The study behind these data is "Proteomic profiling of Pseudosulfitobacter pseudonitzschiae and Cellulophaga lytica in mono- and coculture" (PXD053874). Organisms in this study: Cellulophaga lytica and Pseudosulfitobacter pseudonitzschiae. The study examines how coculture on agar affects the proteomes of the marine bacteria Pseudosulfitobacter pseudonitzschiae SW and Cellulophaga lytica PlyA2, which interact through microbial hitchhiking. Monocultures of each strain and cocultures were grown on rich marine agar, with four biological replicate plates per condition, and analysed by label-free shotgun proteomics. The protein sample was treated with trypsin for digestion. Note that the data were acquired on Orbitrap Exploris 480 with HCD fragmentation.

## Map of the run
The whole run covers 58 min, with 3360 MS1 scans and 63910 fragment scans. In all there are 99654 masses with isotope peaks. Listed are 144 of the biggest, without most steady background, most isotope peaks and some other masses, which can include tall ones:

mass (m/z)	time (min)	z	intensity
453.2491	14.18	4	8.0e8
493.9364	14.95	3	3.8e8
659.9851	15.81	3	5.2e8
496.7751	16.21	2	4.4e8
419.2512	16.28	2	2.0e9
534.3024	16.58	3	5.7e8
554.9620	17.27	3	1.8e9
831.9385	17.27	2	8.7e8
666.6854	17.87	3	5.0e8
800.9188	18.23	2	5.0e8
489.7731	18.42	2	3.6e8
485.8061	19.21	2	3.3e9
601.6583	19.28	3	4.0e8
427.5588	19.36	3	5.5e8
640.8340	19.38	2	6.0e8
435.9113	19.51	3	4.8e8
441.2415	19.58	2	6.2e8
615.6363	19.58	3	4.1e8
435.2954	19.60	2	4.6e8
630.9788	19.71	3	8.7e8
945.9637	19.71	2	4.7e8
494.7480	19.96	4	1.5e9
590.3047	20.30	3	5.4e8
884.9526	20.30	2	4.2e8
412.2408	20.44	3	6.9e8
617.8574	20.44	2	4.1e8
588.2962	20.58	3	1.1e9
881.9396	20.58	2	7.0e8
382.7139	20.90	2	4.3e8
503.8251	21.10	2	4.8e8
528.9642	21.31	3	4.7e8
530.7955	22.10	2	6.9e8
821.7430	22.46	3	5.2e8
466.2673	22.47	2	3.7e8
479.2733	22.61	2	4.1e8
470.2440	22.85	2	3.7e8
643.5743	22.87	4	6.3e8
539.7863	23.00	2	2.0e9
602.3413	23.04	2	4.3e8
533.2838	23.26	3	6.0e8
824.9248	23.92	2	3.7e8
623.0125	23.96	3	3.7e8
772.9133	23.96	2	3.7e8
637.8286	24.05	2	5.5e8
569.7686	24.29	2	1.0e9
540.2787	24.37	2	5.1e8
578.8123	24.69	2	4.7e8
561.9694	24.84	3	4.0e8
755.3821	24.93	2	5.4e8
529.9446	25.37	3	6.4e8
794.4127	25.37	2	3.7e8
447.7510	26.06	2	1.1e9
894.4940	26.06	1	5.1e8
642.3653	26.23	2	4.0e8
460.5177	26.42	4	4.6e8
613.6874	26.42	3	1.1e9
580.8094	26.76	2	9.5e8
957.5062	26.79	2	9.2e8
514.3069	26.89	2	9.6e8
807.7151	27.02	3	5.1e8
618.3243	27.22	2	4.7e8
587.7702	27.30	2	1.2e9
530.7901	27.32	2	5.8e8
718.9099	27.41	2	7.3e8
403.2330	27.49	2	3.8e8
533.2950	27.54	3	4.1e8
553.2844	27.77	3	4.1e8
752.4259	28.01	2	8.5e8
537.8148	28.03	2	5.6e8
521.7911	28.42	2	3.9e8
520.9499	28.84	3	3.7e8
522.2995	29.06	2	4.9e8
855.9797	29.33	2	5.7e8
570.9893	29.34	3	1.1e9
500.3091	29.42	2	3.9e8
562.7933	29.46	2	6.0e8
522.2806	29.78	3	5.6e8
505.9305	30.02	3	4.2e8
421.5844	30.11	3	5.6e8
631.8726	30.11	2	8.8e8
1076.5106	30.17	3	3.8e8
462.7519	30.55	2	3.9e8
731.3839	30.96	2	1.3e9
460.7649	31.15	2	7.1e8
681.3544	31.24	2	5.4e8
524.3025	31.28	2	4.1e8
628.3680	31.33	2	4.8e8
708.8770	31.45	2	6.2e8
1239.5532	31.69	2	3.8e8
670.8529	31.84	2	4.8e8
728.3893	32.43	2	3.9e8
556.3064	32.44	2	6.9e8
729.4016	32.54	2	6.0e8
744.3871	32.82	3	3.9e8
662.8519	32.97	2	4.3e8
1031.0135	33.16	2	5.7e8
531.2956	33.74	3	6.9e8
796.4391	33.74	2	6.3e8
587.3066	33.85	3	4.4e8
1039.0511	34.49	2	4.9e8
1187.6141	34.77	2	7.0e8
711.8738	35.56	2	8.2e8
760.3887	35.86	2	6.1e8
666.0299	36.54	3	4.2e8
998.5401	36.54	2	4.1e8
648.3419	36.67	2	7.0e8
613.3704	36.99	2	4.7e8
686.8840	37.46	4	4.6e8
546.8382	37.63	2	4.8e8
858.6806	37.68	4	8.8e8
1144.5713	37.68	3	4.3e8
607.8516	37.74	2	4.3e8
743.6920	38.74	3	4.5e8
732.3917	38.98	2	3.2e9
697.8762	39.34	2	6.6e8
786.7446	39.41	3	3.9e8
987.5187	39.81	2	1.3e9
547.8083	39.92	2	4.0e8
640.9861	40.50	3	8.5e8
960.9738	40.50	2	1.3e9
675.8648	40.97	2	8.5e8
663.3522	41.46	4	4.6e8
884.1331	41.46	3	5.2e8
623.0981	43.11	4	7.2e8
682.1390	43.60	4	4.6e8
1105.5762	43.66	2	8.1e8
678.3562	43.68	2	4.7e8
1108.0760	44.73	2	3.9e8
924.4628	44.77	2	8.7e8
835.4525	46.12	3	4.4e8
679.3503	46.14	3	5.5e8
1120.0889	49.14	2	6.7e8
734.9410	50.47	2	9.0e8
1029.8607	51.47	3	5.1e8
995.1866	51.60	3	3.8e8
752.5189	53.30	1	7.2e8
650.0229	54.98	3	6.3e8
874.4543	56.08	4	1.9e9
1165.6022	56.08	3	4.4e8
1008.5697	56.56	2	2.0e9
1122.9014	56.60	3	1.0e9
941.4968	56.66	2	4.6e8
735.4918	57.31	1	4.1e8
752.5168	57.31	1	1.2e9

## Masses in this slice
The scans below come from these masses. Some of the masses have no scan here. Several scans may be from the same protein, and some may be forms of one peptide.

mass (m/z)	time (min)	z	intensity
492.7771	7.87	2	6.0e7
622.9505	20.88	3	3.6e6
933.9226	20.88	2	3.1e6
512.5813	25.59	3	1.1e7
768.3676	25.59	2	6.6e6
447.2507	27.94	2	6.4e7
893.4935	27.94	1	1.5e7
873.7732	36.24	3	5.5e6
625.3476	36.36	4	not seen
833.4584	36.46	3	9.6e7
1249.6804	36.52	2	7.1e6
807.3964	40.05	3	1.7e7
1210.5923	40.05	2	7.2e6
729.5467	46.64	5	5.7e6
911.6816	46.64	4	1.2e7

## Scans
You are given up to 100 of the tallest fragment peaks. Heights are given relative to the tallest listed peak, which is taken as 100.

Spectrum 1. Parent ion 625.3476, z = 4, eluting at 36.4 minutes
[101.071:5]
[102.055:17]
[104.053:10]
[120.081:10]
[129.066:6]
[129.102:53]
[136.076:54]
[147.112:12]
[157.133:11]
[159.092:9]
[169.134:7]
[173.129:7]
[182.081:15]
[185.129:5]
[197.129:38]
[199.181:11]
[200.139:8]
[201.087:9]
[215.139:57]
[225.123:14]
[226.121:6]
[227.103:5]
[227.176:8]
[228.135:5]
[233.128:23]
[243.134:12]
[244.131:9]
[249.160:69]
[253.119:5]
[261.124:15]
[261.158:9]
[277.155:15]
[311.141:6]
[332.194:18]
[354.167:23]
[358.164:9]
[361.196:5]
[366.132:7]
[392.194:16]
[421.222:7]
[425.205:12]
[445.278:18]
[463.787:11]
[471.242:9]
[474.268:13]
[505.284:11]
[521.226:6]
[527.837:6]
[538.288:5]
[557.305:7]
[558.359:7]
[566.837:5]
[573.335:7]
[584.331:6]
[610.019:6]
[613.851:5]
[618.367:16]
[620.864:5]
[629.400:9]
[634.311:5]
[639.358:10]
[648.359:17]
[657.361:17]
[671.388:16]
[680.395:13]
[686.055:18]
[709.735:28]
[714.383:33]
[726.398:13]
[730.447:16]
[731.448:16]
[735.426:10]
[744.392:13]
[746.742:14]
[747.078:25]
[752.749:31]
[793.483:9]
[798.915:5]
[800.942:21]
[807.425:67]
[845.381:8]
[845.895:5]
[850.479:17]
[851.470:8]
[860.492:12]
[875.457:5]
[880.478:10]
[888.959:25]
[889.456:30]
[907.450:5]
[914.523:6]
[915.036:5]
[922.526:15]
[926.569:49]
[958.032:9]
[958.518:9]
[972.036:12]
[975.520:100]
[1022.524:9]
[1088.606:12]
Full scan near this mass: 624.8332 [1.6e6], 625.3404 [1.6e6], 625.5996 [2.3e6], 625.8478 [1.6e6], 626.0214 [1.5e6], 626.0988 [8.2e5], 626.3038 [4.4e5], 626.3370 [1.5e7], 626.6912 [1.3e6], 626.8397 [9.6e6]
Assigned peaks: y1 +K at 147.112, y4 +GGA at 332.194, y5 +L at 445.278, y6 +I at 558.359, y7 +A at 629.400, y8 +T at 730.447, y10 +PV at 926.569, y10^2+ at 463.787, y11^2+ +K at 527.837, y13^2+ +GE at 620.864, y14^2+ +T at 671.388, y15^2+ +Q at 735.426, y16^2+ +M at 800.942, y17^2+ +V at 850.479, y18^2+ +K at 914.523, y18^3+ at 610.019, y19^2+ +D at 972.036, y19^3+ at 648.359, y20^3+ +I at 686.055, y21^3+ +A at 709.735, y22^3+ +E at 752.749, b2 +EI at 243.134, y1-H2O at 129.102, y2-H2O at 200.139, b2-H2O at 225.123, b3-H2O at 354.167, b4-H2O at 425.205, b5-H2O at 538.288, b8-H2O at 880.478, a1 at 102.055, a2 at 215.139, internal LGG at 228.135, immonium Q at 101.071, immonium M at 104.053
Putative peptide: EIEAIDKVMQTGEKPVTAILGGAK
Posterior probability: 0.99
Further peaks fit a co-eluting peptide: SINKDVSPIELSAYVLK, charge 3, m/z 626.02; its peaks: b6 at 657.361, y6 at 680.395, b7 at 744.392, y7 at 793.483, y8 at 922.526

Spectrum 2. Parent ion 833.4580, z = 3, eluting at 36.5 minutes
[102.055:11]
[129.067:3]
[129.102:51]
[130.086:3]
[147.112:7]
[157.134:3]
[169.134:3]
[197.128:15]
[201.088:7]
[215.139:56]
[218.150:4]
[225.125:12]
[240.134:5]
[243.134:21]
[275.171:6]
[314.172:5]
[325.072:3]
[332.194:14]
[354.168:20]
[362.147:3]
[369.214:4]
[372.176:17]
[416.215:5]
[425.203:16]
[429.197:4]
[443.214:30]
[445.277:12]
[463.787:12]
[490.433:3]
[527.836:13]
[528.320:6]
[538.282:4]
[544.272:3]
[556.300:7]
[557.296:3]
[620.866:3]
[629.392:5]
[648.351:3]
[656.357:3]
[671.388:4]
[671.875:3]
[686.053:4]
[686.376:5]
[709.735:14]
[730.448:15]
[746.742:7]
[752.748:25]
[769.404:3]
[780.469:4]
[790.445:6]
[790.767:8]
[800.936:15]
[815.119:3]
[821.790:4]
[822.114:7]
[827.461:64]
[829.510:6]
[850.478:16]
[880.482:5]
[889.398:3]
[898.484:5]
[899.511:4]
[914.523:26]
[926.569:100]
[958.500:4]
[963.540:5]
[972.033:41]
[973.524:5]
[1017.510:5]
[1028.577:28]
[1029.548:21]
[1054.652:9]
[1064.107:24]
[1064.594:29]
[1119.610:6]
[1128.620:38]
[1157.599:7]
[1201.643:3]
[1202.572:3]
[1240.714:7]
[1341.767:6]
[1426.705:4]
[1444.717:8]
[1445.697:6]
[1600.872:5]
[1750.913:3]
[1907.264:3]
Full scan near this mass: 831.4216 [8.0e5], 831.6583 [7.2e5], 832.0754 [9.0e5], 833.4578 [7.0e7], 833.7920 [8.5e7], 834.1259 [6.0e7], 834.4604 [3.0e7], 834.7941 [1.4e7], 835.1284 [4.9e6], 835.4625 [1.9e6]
Same neutral mass as scan 1, at another charge and at about the same time. The peaks in common include scan 1's y13^2+, y14^2+, y16^2+, y17^2+, y18^2+, y19^2+, y21^3+ and y22^3+.
Assigned peaks: y1 +K at 147.112, y2 +A at 218.150, y3 +G at 275.171, y4 +G at 332.194, y5 +L at 445.277, y7 +AI at 629.392, y8 +T at 730.448, y9 +V at 829.510, y10 +P at 926.569, y10^2+ at 463.787, y11 +K at 1054.652, y11^2+ at 527.836, y13 +GE at 1240.714, y13^2+ at 620.866, y14 +T at 1341.767, y14^2+ at 671.388, y16 +MQ at 1600.872, y16^2+ at 800.936, y17^2+ +V at 850.478, y18^2+ +K at 914.523, y19^2+ +D at 972.033, y20^2+ +I at 1028.577, y21^2+ +A at 1064.107, y21^3+ at 709.735, y22^2+ +E at 1128.620, y22^3+ at 752.748, y23^3+ +I at 790.445, b2 +EI at 243.134, b3 +E at 372.176, b4 +A at 443.214, b5 +I at 556.300, b8 +DKV at 898.484, b9 +M at 1029.548, b10 +Q at 1157.599, b13 +TGE at 1444.717, y1-H2O at 129.102, y1-NH3 at 130.086, y19-NH3^2+ at 963.540, y22-H2O^2+ at 1119.610, b2-H2O at 225.125, b3-H2O at 354.168, b4-H2O at 425.203, b5-H2O at 538.282, b8-H2O at 880.482, b13-H2O at 1426.705, b16-H2O at 1750.913, a1 at 102.055, a2 at 215.139, precursor-H2O^3+ at 827.461, internal GA at 129.067, internal PV-CO at 169.134, internal PV at 197.128, internal EA at 201.088, internal IEA at 314.172, internal PVTA at 369.214, internal TGEK at 416.215, internal EAID at 429.197
Putative peptide: EIEAIDKVMQTGEKPVTAILGGAK
Posterior probability: 0.99

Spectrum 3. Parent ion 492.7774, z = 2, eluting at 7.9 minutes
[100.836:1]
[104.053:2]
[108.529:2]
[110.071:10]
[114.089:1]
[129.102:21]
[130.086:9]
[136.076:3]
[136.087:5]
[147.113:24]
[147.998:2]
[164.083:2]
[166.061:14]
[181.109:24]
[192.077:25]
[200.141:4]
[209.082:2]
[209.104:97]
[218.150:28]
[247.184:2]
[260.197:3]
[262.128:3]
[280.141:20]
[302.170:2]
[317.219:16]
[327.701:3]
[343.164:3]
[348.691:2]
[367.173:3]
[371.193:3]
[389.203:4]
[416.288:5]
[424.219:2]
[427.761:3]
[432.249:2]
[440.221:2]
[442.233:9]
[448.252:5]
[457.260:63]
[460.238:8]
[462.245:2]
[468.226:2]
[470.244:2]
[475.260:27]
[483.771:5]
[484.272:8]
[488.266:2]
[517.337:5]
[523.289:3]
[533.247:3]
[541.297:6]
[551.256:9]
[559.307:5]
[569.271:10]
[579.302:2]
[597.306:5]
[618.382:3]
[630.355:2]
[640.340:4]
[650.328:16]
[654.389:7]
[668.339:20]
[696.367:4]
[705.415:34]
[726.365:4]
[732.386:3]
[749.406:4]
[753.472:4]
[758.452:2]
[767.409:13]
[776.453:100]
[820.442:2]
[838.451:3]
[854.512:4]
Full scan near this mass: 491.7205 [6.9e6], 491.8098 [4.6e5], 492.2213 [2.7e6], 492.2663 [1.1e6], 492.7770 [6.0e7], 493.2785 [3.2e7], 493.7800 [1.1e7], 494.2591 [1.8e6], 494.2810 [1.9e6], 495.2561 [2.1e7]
Assigned peaks: y1 +K at 147.113, y2 +A at 218.150, y3 +V at 317.219, y4 +V at 416.288, y5 +T at 517.337, y6 +T at 618.382, y7 +S at 705.415, y8 +A at 776.453, y9^2+ +H at 457.260, b2 +AH at 209.104, b3 +A at 280.141, b4 +S at 367.173, b5 +T at 468.226, b6 +T at 569.271, b7 +V at 668.339, b8 +V at 767.409, b9 +A at 838.451, y1-H2O at 129.102, y1-NH3 at 130.086, y2-H2O at 200.141, y9-H2O^2+ at 448.252, b3-H2O at 262.128, b6-H2O at 551.256, b7-H2O at 650.328, b9-H2O at 820.442, a2 at 181.109, a7 at 640.340, precursor-H2O^2+ at 483.771, internal TTV at 302.170, internal STTV at 389.203, immonium H at 110.071
Putative peptide: AHASTTVVAK
Posterior probability: 0.99

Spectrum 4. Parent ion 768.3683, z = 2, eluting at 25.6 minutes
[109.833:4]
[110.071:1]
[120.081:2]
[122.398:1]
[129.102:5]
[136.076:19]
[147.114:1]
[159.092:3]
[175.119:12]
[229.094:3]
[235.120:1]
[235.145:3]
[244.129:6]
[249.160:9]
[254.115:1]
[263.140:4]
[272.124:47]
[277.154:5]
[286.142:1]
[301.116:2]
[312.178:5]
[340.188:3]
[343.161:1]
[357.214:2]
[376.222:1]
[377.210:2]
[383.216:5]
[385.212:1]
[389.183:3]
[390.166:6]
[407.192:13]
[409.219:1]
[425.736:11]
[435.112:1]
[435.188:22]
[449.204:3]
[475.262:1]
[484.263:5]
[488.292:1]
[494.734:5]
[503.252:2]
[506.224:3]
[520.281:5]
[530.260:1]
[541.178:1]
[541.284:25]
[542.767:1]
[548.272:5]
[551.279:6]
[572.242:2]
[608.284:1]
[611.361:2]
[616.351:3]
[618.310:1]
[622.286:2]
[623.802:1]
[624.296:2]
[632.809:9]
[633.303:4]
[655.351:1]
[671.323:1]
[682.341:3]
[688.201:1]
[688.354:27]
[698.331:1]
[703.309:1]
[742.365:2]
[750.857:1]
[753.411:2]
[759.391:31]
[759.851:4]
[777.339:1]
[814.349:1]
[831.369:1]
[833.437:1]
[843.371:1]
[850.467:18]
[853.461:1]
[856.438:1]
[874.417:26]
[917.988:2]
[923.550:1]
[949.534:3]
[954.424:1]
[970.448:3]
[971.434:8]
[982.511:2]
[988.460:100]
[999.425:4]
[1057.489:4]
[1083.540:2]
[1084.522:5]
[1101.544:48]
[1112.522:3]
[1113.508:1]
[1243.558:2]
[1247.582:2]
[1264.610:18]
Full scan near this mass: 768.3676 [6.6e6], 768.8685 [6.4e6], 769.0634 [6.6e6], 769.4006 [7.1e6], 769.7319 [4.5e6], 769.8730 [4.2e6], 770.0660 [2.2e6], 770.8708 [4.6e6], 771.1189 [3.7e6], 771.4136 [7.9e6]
Assigned peaks: y1 +R at 175.119, y2 +H at 312.178, y3 +A at 383.216, y4 +T at 484.263, y5 +G at 541.284, y6 +F at 688.354, y7 +A at 759.391, y8 +D at 874.417, y9 +N at 988.460, y9^2+ at 494.734, y10 +I at 1101.544, y10^2+ at 551.279, y11 +Y at 1264.610, y11^2+ at 632.809, y12^2+ +V at 682.341, b3 +GDV at 272.124, b4 +Y at 435.188, b5 +I at 548.272, b7 +ND at 777.339, y6-NH3 at 671.323, y7-NH3 at 742.365, y9-H2O at 970.448, y9-NH3 at 971.434, y10-H2O at 1083.540, y10-NH3 at 1084.522, y10-NH3^2+ at 542.767, y11-NH3 at 1247.582, y11-H2O^2+ at 623.802, y11-NH3^2+ at 624.296, b3-H2O at 254.115, b5-H2O at 530.260, a3 at 244.129, a4 at 407.192, a5 at 520.281, precursor-NH3^2+ at 759.851, internal VY-CO at 235.145, internal YI-CO at 249.160, internal VY at 263.140, internal YI at 277.154, internal NDA at 301.116, internal IND at 343.161, internal VYI at 376.222, internal YIND at 506.224, immonium H at 110.071, immonium F at 120.081, immonium Y at 136.076
Putative peptide: GDVYINDAFGTAHR
Posterior probability: 0.99

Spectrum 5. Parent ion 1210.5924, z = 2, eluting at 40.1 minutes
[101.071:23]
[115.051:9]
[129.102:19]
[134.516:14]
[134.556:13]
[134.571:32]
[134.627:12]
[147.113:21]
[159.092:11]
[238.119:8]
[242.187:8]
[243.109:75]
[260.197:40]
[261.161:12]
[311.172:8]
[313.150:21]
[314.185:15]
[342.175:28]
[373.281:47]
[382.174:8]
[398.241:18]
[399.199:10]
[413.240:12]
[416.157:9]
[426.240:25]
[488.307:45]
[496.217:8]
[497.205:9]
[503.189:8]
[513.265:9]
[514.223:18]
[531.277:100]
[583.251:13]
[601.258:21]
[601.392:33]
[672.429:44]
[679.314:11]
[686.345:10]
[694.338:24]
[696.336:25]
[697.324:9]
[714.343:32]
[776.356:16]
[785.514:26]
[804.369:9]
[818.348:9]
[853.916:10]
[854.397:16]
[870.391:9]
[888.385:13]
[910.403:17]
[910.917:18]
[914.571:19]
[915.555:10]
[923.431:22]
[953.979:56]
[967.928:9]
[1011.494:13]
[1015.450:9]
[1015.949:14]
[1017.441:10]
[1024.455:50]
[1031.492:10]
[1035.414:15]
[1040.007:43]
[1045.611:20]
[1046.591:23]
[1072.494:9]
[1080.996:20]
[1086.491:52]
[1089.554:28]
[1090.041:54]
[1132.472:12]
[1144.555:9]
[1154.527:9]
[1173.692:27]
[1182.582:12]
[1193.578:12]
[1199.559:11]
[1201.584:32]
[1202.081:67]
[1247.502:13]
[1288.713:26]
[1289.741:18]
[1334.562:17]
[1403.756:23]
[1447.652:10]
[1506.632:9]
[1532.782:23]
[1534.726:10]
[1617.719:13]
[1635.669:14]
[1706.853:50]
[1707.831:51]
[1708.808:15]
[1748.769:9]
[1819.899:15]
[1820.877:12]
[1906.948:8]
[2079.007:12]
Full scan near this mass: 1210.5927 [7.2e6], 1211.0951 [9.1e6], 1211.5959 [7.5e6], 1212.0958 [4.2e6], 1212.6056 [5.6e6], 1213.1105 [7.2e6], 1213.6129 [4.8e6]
Assigned peaks: y1 +K at 147.113, y2 +L at 260.197, y3 +I at 373.281, y4 +D at 488.307, y5 +L at 601.392, y6 +A at 672.429, y7 +L at 785.514, y8 +E at 914.571, y9 +M at 1045.611, y10 +K at 1173.692, y11 +D at 1288.713, y12 +D at 1403.756, y13 +E at 1532.782, y14 +C[+71.0371] at 1706.853, y14^2+ at 853.916, y15 +I at 1819.899, y16 +S at 1906.948, y16^2+ at 953.979, y17^2+ +D at 1011.494, y18 +G at 2079.007, y18^2+ at 1040.007, y19^2+ +V at 1089.554, b2 +GG at 115.051, b3 +Q at 243.109, b4 +V at 342.175, b5 +G at 399.199, b6 +D at 514.223, b7 +S at 601.258, b8 +I at 714.343, b9 +C[+71.0371] at 888.385, b10 +E at 1017.441, b11 +D at 1132.472, b12 +D at 1247.502, b14 +KM at 1506.632, b15 +E at 1635.669, b15^2+ at 818.348, b16 +L at 1748.769, b17^2+ +A at 910.403, b19^2+ +LD at 1024.455, b20^2+ +I at 1080.996, y1-H2O at 129.102, y2-H2O at 242.187, y18-NH3^2+ at 1031.492, y20-H2O^2+ at 1144.555, b5-NH3 at 382.174, b6-H2O at 496.217, b6-NH3 at 497.205, b7-H2O at 583.251, b8-H2O at 696.336, b8-NH3 at 697.324, b9-H2O at 870.391, b19-H2O^2+ at 1015.450, b19-NH3^2+ at 1015.949, b20-NH3^2+ at 1072.494, a4 at 314.185, a8 at 686.345, precursor-H2O^2+ at 1201.584, precursor-NH3^2+ at 1202.081, internal LALD at 413.240, immonium Q at 101.071
Putative peptide: GGQVGDSIC[+71.0371]EDDKMELALDILK
Posterior probability: 0.90

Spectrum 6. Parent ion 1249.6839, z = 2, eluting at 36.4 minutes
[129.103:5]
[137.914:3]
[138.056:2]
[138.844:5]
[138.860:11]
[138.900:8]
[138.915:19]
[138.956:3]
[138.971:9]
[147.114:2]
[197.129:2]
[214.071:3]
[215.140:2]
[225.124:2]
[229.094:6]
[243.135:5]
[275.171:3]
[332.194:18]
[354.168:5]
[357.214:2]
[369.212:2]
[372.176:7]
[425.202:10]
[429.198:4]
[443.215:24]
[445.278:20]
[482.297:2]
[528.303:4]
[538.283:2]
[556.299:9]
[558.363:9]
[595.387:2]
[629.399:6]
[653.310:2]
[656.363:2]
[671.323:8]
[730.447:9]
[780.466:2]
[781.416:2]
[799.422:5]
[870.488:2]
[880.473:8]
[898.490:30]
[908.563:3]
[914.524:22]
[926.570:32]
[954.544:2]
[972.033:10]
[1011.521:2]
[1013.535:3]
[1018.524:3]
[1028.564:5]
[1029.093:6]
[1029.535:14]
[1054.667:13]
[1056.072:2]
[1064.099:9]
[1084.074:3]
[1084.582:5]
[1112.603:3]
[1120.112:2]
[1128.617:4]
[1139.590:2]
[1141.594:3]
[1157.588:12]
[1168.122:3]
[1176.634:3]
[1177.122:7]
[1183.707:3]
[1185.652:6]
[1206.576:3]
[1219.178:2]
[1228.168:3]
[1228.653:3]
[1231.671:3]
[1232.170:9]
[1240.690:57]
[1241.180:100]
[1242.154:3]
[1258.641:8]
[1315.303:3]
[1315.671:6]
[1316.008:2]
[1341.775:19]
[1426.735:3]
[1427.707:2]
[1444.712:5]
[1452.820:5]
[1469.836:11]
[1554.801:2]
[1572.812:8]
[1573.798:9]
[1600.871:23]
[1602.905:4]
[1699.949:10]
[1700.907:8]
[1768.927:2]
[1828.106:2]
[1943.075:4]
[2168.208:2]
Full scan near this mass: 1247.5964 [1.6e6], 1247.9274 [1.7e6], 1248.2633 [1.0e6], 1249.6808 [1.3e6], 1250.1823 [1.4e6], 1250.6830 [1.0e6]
The same neutral mass as scan 2, at another charge and at about the same time. Recurring here: that scan's y11, y14, y16, y18^2+, y19^2+, y20^2+, y21^2+ and y22^2+.
Assigned peaks: y1 +K at 147.114, y3 +GA at 275.171, y4 +G at 332.194, y5 +L at 445.278, y6 +I at 558.363, y7 +A at 629.399, y8 +T at 730.447, y10 +PV at 926.570, y11 +K at 1054.667, y12 +E at 1183.707, y14 +TG at 1341.775, y15 +Q at 1469.836, y16 +M at 1600.871, y17 +V at 1699.949, y18^2+ +K at 914.524, y19 +D at 1943.075, y19^2+ at 972.033, y20^2+ +I at 1028.564, y21^2+ +A at 1064.099, y22^2+ +E at 1128.617, b2 +EI at 243.135, b3 +E at 372.176, b4 +A at 443.215, b5 +I at 556.299, b6 +D at 671.323, b7 +K at 799.422, b8 +V at 898.490, b9 +M at 1029.535, b10 +Q at 1157.588, b11 +T at 1258.641, b12 +G at 1315.671, b13 +E at 1444.712, b14 +K at 1572.812, b16 +PV at 1768.927, b20^2+ at 1084.074, b21^2+ +G at 1112.603, b23^2+ +GA at 1176.634, y1-H2O at 129.103, y10-H2O at 908.563, y15-NH3 at 1452.820, y22-NH3^2+ at 1120.112, b2-H2O at 225.124, b3-H2O at 354.168, b4-H2O at 425.202, b5-H2O at 538.283, b6-H2O at 653.310, b7-H2O at 781.416, b8-H2O at 880.473, b9-H2O at 1011.521, b10-H2O at 1139.590, b14-H2O at 1554.801, b23-NH3^2+ at 1168.122, a2 at 215.140, a5 at 528.303, precursor-H2O^2+ at 1240.690, precursor-NH3^2+ at 1241.180, internal PV at 197.129, internal IDK at 357.214, internal PVTA at 369.212, internal EAID at 429.198, internal PVTAI at 482.297, internal PVTAIL at 595.387, b20^2+ isotope at 1084.582
Putative peptide: EIEAIDKVMQTGEKPVTAILGGAK
Posterior probability: 0.99

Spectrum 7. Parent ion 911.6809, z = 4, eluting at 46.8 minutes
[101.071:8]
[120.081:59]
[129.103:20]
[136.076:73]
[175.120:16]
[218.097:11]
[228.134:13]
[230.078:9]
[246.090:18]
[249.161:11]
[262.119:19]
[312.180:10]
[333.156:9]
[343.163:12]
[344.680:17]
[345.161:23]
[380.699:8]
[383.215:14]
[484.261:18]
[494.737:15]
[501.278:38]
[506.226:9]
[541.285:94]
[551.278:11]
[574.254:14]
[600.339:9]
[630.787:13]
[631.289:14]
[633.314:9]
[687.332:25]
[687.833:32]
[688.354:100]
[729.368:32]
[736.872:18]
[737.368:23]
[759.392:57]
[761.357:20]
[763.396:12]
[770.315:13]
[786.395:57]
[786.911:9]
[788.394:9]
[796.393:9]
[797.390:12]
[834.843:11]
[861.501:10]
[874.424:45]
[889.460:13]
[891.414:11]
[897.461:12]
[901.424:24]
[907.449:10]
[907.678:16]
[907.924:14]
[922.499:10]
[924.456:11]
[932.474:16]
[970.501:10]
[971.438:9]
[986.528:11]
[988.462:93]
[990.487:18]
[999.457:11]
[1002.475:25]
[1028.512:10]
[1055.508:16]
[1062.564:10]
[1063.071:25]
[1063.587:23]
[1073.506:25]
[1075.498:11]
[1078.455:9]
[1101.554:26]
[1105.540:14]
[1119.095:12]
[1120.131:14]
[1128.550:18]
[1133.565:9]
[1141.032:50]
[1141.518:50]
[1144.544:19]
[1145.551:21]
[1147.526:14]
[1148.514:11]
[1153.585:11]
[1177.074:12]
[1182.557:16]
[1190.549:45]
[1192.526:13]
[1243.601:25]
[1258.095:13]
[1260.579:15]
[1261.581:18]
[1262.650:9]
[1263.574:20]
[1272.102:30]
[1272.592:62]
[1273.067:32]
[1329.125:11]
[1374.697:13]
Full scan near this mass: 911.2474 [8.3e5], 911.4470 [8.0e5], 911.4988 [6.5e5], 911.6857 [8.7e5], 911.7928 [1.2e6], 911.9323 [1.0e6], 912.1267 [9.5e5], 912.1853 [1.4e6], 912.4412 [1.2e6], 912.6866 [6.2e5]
Against scan 4, this peptide measures about 2107.97 Da heavier. Recurring here: scan 4's y5, y6, y7, y8, y9, y9^2+, y10 and y10^2+.
Assigned peaks: y1 +R at 175.120, y2 +H at 312.180, y3 +A at 383.215, y4 +T at 484.261, y5 +G at 541.285, y6 +F at 688.354, y6^2+ at 344.680, y7 +A at 759.392, y8 +D at 874.424, y9 +N at 988.462, y9^2+ at 494.737, y10 +I at 1101.554, y10^2+ at 551.278, y17^2+ at 932.474, b2 +FN at 262.119, b3 +A at 333.156, b14^2+ at 770.315, b21^2+ at 1141.032, b22^2+ +V at 1190.549, b23^2+ +Y at 1272.102, y9-NH3 at 971.438, b23-NH3^2+ at 1263.574, internal IN at 228.134, internal ND at 230.078, internal IND at 343.163, internal YIND at 506.226, immonium Q at 101.071, immonium F at 120.081, immonium Y at 136.076
Putative peptide: FNAEEEKGGDDFAEQLSKLGDVYINDAFGTAHR
Posterior probability: 0.99

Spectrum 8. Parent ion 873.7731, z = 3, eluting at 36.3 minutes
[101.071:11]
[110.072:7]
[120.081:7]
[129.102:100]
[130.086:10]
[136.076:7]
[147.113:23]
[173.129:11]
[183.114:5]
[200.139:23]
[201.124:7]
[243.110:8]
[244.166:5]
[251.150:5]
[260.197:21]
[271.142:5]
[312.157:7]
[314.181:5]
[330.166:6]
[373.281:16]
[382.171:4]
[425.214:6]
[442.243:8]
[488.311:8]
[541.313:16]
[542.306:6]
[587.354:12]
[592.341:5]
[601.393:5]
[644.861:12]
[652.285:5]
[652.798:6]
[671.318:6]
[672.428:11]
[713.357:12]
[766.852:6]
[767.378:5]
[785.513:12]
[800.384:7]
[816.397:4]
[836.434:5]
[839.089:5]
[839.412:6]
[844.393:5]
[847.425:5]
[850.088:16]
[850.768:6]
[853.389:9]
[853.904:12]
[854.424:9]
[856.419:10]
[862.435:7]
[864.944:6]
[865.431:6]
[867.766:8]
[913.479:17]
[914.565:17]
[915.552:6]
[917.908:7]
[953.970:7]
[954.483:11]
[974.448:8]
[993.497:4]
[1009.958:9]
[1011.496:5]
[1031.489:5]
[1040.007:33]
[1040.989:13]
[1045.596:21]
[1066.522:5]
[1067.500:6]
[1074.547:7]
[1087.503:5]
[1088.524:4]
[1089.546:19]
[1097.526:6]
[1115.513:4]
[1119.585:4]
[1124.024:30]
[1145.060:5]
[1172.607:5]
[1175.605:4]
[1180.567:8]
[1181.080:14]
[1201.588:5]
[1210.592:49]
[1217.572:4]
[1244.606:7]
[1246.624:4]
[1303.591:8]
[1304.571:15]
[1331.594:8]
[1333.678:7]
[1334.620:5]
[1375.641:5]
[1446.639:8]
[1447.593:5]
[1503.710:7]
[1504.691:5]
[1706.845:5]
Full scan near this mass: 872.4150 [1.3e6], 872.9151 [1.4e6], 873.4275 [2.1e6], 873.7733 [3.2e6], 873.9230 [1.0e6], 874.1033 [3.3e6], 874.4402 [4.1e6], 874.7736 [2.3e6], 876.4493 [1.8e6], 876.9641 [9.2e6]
Relative to scan 5, this peptide measures about 199.13 Da heavier. Recurring here: that scan's y8, y9, y14, y14^2+, y16^2+, y17^2+, y18^2+ and y19^2+. Moved by the same mass: that scan's b2 to 314.181 (b4 here), b3 to 442.243 (b5 here), b4 to 541.313 (b6 here), b6 to 713.357 (b8 here), b7 to 800.384 (b9 here).
Assigned peaks: y1 +K at 147.113, y2 +L at 260.197, y3 +I at 373.281, y4 +D at 488.311, y5 +L at 601.393, y6 +A at 672.428, y7 +L at 785.513, y8 +E at 914.565, y9 +M at 1045.596, y10^2+ +K at 587.354, y11^2+ +D at 644.861, y14 +C[+71.0371]ED at 1706.845, y14^2+ at 853.904, y16^2+ +SI at 953.970, y17^2+ +D at 1011.496, y18^2+ +G at 1040.007, y19^2+ +V at 1089.546, y22^2+ +GGQ at 1210.592, b2 +AK at 200.139, b4 +GG at 314.181, b5 +Q at 442.243, b6 +V at 541.313, b8 +GD at 713.357, b9 +S at 800.384, b10 +I at 913.479, b11 +C[+71.0371] at 1087.503, b13 +ED at 1331.594, b14 +D at 1446.639, b16^2+ +KM at 853.389, b17^2+ +E at 917.908, b18^2+ +L at 974.448, b19^2+ +A at 1009.958, b20^2+ +L at 1066.522, b21^2+ +D at 1124.024, b22^2+ +I at 1180.567, y1-H2O at 129.102, y1-NH3 at 130.086, y18-NH3^2+ at 1031.489, y20-NH3^2+ at 1145.060, y22-H2O^2+ at 1201.588, b2-NH3 at 183.114, b3-H2O^2+ at 120.081, b5-NH3 at 425.214, b21-NH3^2+ at 1115.513, a13 at 1303.591, precursor-H2O^3+ at 867.766, internal SI-CO at 173.129, internal SI at 201.124, internal GGQ at 243.110, immonium Q at 101.071
Putative peptide: AKGGQVGDSIC[+71.0371]EDDKMELALDILK
Posterior probability: 0.90

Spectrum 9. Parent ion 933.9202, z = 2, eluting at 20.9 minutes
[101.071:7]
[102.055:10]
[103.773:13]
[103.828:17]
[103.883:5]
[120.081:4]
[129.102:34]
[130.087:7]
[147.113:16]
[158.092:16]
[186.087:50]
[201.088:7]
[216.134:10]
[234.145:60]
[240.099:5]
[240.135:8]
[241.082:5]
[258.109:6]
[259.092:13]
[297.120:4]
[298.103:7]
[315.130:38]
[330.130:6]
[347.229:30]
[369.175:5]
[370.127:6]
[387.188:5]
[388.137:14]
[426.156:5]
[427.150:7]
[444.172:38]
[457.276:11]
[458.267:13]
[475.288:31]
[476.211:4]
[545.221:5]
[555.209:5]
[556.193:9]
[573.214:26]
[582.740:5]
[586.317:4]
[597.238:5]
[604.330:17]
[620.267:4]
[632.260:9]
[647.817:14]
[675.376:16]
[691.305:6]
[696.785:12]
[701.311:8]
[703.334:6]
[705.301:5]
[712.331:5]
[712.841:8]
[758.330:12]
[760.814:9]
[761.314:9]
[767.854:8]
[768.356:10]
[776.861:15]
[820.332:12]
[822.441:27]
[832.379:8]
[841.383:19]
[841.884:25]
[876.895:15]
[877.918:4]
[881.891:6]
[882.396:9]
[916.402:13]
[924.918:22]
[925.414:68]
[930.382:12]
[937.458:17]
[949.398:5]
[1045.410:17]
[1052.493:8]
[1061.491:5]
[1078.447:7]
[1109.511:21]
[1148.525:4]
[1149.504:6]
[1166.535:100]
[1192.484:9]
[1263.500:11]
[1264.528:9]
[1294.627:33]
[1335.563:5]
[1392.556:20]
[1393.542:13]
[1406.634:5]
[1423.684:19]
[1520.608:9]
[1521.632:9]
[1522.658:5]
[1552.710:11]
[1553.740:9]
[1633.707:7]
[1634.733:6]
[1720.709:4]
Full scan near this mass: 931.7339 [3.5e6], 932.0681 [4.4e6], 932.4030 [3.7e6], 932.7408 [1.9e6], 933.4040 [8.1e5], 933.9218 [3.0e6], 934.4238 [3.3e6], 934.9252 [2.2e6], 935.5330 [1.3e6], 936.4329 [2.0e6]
Assigned peaks: y1 +K at 147.113, y2 +S at 234.145, y3 +L at 347.229, y4 +Q at 475.288, y5 +E at 604.330, y7 +FA at 822.441, y8 +D at 937.458, y9 +D at 1052.493, y10 +G at 1109.511, y11 +G at 1166.535, y12 +K at 1294.627, y12^2+ at 647.817, y13 +E at 1423.684, y13^2+ at 712.331, y14 +E at 1552.710, y14^2+ at 776.861, y15^2+ +E at 841.383, y16^2+ +A at 876.895, b2 +NA at 186.087, b3 +E at 315.130, b4 +E at 444.172, b5 +E at 573.214, b6 +K at 701.311, b7 +G at 758.330, b9 +GD at 930.382, b10 +D at 1045.410, b11 +F at 1192.484, b12 +A at 1263.500, b12^2+ at 632.260, b13 +E at 1392.556, b13^2+ at 696.785, b14 +Q at 1520.608, b14^2+ at 760.814, b15 +L at 1633.707, y1-H2O at 129.102, y1-NH3 at 130.087, y2-H2O at 216.134, y4-H2O at 457.276, y4-NH3 at 458.267, y5-H2O at 586.317, y11-H2O at 1148.525, y11-NH3 at 1149.504, y13-NH3 at 1406.634, y13-H2O^2+ at 703.334, y14-H2O^2+ at 767.854, y14-NH3^2+ at 768.356, y15-H2O^2+ at 832.379, b3-H2O at 297.120, b3-NH3 at 298.103, b4-NH3 at 427.150, b5-H2O at 555.209, b5-NH3 at 556.193, a2 at 158.092, a5 at 545.221, precursor-H2O^2+ at 924.918, precursor-NH3^2+ at 925.414, internal AE at 201.088, internal EQ-H2O at 240.099, internal EE-H2O at 241.082, internal EQ at 258.109, internal EE at 259.092, internal AEE at 330.130, internal EEK-H2O at 369.175, internal EEE-H2O at 370.127, internal EEK at 387.188, internal EEE at 388.137, internal FAEQ at 476.211, immonium Q at 101.071, immonium E at 102.055, immonium F at 120.081, b14^2+ isotope at 761.314, y15^2+ isotope at 841.884
Putative peptide: NAEEEKGGDDFAEQLSK
Posterior probability: 0.99

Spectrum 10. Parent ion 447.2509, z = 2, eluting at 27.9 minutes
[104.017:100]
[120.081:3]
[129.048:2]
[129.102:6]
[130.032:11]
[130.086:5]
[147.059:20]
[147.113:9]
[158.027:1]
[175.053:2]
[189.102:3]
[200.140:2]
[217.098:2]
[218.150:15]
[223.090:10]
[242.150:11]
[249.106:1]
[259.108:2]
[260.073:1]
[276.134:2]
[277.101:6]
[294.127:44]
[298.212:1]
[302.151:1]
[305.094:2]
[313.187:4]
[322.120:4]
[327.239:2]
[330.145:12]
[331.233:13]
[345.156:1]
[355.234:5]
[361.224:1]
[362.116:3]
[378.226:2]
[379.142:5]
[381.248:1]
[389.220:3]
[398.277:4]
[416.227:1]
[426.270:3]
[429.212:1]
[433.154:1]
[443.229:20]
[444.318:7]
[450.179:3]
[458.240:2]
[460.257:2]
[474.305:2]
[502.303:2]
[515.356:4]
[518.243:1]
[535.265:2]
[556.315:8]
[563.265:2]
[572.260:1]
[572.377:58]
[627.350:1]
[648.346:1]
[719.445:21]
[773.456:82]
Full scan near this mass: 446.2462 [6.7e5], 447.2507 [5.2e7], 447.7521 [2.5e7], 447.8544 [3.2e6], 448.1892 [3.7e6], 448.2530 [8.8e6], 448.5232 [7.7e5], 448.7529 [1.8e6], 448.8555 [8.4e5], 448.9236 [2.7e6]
Assigned peaks: y1 +K at 147.113, y2 +A at 218.150, y3 +L at 331.233, y4 +L at 444.318, y5 +A at 515.356, y6 +G at 572.377, y7 +F at 719.445, b2 +C[+71.0371]F at 322.120, b3 +G at 379.142, b4 +A at 450.179, b5 +L at 563.265, y1-H2O at 129.102, y1-NH3 at 130.086, y2-H2O at 200.140, a1 at 147.059, a2 at 294.127, a5 at 535.265, internal GAL at 242.150, internal FGA at 276.134, internal ALL at 298.212, internal GALL at 355.234, internal FGAL at 389.220, immonium F at 120.081
Putative peptide: C[+71.0371]FGALLAK
Posterior probability: 0.90

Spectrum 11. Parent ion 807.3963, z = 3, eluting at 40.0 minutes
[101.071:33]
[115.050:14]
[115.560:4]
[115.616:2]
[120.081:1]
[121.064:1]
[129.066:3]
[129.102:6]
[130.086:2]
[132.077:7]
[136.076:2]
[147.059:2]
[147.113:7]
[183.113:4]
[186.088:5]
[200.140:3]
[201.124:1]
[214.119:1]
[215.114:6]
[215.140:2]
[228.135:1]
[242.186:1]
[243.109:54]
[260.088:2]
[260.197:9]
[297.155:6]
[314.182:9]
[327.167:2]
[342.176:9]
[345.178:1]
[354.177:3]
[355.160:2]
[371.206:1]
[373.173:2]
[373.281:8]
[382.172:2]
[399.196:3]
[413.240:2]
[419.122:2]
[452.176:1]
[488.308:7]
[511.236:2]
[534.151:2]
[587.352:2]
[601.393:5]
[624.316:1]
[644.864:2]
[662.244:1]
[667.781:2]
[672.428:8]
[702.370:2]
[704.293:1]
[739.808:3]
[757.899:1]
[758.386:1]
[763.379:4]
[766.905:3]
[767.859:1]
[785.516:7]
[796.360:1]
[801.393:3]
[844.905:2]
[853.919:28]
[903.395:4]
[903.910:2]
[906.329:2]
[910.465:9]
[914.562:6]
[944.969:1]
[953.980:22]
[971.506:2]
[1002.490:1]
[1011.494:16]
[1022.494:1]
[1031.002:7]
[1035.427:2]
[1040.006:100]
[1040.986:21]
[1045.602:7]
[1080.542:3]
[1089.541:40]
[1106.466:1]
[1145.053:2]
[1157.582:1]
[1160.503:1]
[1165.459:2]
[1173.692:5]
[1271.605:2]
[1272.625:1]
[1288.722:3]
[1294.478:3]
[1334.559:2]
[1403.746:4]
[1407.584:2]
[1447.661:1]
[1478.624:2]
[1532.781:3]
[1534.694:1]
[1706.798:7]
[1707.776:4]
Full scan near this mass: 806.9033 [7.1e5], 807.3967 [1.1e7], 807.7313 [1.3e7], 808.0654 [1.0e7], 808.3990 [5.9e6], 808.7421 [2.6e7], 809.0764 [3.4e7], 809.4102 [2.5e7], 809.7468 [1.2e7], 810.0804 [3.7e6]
The same neutral mass as scan 5, in a different charge state and at about the same time. The peaks in common include scan 5's y11, y12, y13, y14^2+, y16^2+, y17^2+, y18^2+ and y19^2+.
Assigned peaks: y1 +K at 147.113, y2 +L at 260.197, y3 +I at 373.281, y4 +D at 488.308, y5 +L at 601.393, y6 +A at 672.428, y7 +L at 785.516, y8 +E at 914.562, y9 +M at 1045.602, y10 +K at 1173.692, y10^2+ at 587.352, y11 +D at 1288.722, y11^2+ at 644.864, y12 +D at 1403.746, y12^2+ at 702.370, y13 +E at 1532.781, y13^2+ at 766.905, y14^2+ +C[+71.0371] at 853.919, y15^2+ +I at 910.465, y16^2+ +S at 953.980, y17^2+ +D at 1011.494, y18^2+ +G at 1040.006, y19^2+ +V at 1089.541, b2 +GG at 115.050, b3 +Q at 243.109, b4 +V at 342.176, b5 +G at 399.196, y1-H2O at 129.102, y1-NH3 at 130.086, y2-H2O at 242.186, y13-H2O^2+ at 757.899, y13-NH3^2+ at 758.386, y16-H2O^2+ at 944.969, y17-H2O^2+ at 1002.490, y18-H2O^2+ at 1031.002, y19-H2O^2+ at 1080.542, y20-NH3^2+ at 1145.053, b5-NH3 at 382.172, a3 at 215.114, a4 at 314.182, a5 at 371.206, precursor-H2O^3+ at 801.393, internal SI-H2O at 183.113, internal GQ at 186.088, internal QV-CO at 200.140, internal SI at 201.124, internal QV at 228.135, internal GDS at 260.088, internal GDSI at 373.173, internal LALD at 413.240, internal C[+71.0371]ED at 419.122, internal C[+71.0371]EDD at 534.151, immonium Q at 101.071
Putative peptide: GGQVGDSIC[+71.0371]EDDKMELALDILK
Posterior probability: 0.90

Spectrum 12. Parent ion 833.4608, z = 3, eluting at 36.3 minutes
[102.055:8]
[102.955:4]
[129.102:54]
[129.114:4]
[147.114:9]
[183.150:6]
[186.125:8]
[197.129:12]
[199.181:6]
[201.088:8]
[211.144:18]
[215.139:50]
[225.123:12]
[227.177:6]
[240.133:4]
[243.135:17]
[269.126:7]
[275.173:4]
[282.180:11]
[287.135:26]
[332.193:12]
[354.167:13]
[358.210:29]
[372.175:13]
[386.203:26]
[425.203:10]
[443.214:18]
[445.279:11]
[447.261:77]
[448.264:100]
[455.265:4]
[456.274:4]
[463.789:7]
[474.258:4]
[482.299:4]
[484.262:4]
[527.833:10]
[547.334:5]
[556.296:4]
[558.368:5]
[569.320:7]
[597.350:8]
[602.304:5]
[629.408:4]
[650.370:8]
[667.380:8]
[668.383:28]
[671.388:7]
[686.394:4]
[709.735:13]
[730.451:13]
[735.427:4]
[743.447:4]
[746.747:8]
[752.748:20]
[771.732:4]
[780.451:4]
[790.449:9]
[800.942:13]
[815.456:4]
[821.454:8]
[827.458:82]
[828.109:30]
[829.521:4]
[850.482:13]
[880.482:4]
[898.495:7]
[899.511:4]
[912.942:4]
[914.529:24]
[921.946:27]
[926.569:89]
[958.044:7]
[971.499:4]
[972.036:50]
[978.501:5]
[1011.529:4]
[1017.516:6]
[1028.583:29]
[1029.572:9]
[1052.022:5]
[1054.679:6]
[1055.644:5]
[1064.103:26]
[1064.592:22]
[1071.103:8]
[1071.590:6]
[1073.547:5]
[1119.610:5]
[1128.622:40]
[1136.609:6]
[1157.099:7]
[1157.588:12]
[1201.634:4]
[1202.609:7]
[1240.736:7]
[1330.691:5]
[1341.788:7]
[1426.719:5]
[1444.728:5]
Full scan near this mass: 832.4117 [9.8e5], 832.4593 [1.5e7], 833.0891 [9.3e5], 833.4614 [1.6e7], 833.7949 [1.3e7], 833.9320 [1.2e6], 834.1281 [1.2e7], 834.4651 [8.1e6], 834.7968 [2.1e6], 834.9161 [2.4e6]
Same neutral mass as scan 1, in a different charge state and at about the same time. Shared peaks include that scan's y14^2+, y15^2+, y16^2+, y17^2+, y18^2+, y19^2+, y21^3+ and y22^3+.
Assigned peaks: y1 +K at 147.114, y3 +GA at 275.173, y4 +G at 332.193, y5 +L at 445.279, y6 +I at 558.368, y7 +A at 629.408, y8 +T at 730.451, y9 +V at 829.521, y10 +P at 926.569, y10^2+ at 463.789, y11 +K at 1054.679, y11^2+ at 527.833, y13 +GE at 1240.736, y14 +T at 1341.788, y14^2+ at 671.388, y15^2+ +Q at 735.427, y16^2+ +M at 800.942, y17^2+ +V at 850.482, y18^2+ +K at 914.529, y19^2+ +D at 972.036, y20^2+ +I at 1028.583, y21^2+ +A at 1064.103, y21^3+ at 709.735, y22^2+ +E at 1128.622, y22^3+ at 752.748, y23^3+ +I at 790.449, b2 +EI at 243.135, b3 +E at 372.175, b4 +A at 443.214, b5 +I at 556.296, b8 +DKV at 898.495, b10 +MQ at 1157.588, b13 +TGE at 1444.728, y1-H2O at 129.102, y22-H2O^2+ at 1119.610, b2-H2O at 225.123, b3-H2O at 354.167, b4-H2O at 425.203, b8-H2O at 880.482, b9-H2O at 1011.529, b13-H2O at 1426.719, a1 at 102.055, a2 at 215.139, precursor-H2O^3+ at 827.458, internal PV at 197.129, internal IL-CO at 199.181, internal EA at 201.088, internal IL at 227.177, internal QTG-H2O at 269.126, internal QTG at 287.135, internal PVTAI at 482.299
Putative peptide: EIEAIDKVMQTGEKPVTAILGGAK
Posterior probability: 0.99

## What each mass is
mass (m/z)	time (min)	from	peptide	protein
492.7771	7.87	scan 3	AHASTTVVAK	pgk
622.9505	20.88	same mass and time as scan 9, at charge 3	NAEEEKGGDDFAEQLSK	pgk
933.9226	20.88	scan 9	NAEEEKGGDDFAEQLSK	pgk
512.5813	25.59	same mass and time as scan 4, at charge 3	GDVYINDAFGTAHR	pgk
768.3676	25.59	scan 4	GDVYINDAFGTAHR	pgk
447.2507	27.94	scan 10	C[+71.0371]FGALLAK	pgk
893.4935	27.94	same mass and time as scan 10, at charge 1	C[+71.0371]FGALLAK	pgk
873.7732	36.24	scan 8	AKGGQVGDSIC[+71.0371]EDDKMELALDILK	pgk
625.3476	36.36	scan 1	EIEAIDKVMQTGEKPVTAILGGAK	pgk
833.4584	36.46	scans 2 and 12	EIEAIDKVMQTGEKPVTAILGGAK	pgk
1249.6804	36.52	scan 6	EIEAIDKVMQTGEKPVTAILGGAK	pgk
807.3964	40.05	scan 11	GGQVGDSIC[+71.0371]EDDKMELALDILK	pgk
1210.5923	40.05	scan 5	GGQVGDSIC[+71.0371]EDDKMELALDILK	pgk
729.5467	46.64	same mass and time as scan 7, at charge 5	FNAEEEKGGDDFAEQLSKLGDVYINDAFGTAHR	pgk
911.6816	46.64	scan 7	FNAEEEKGGDDFAEQLSKLGDVYINDAFGTAHR	pgk

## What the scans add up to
- Scans 1, 2, 3, 4, 5, 6, 7, 8, 9, 10, 11 and 12: 8 peptides of Phosphoglycerate kinase (pgk, F0RHC6). These scans cover residues 118-160, 167-198 and 229-252 of its 396 residues.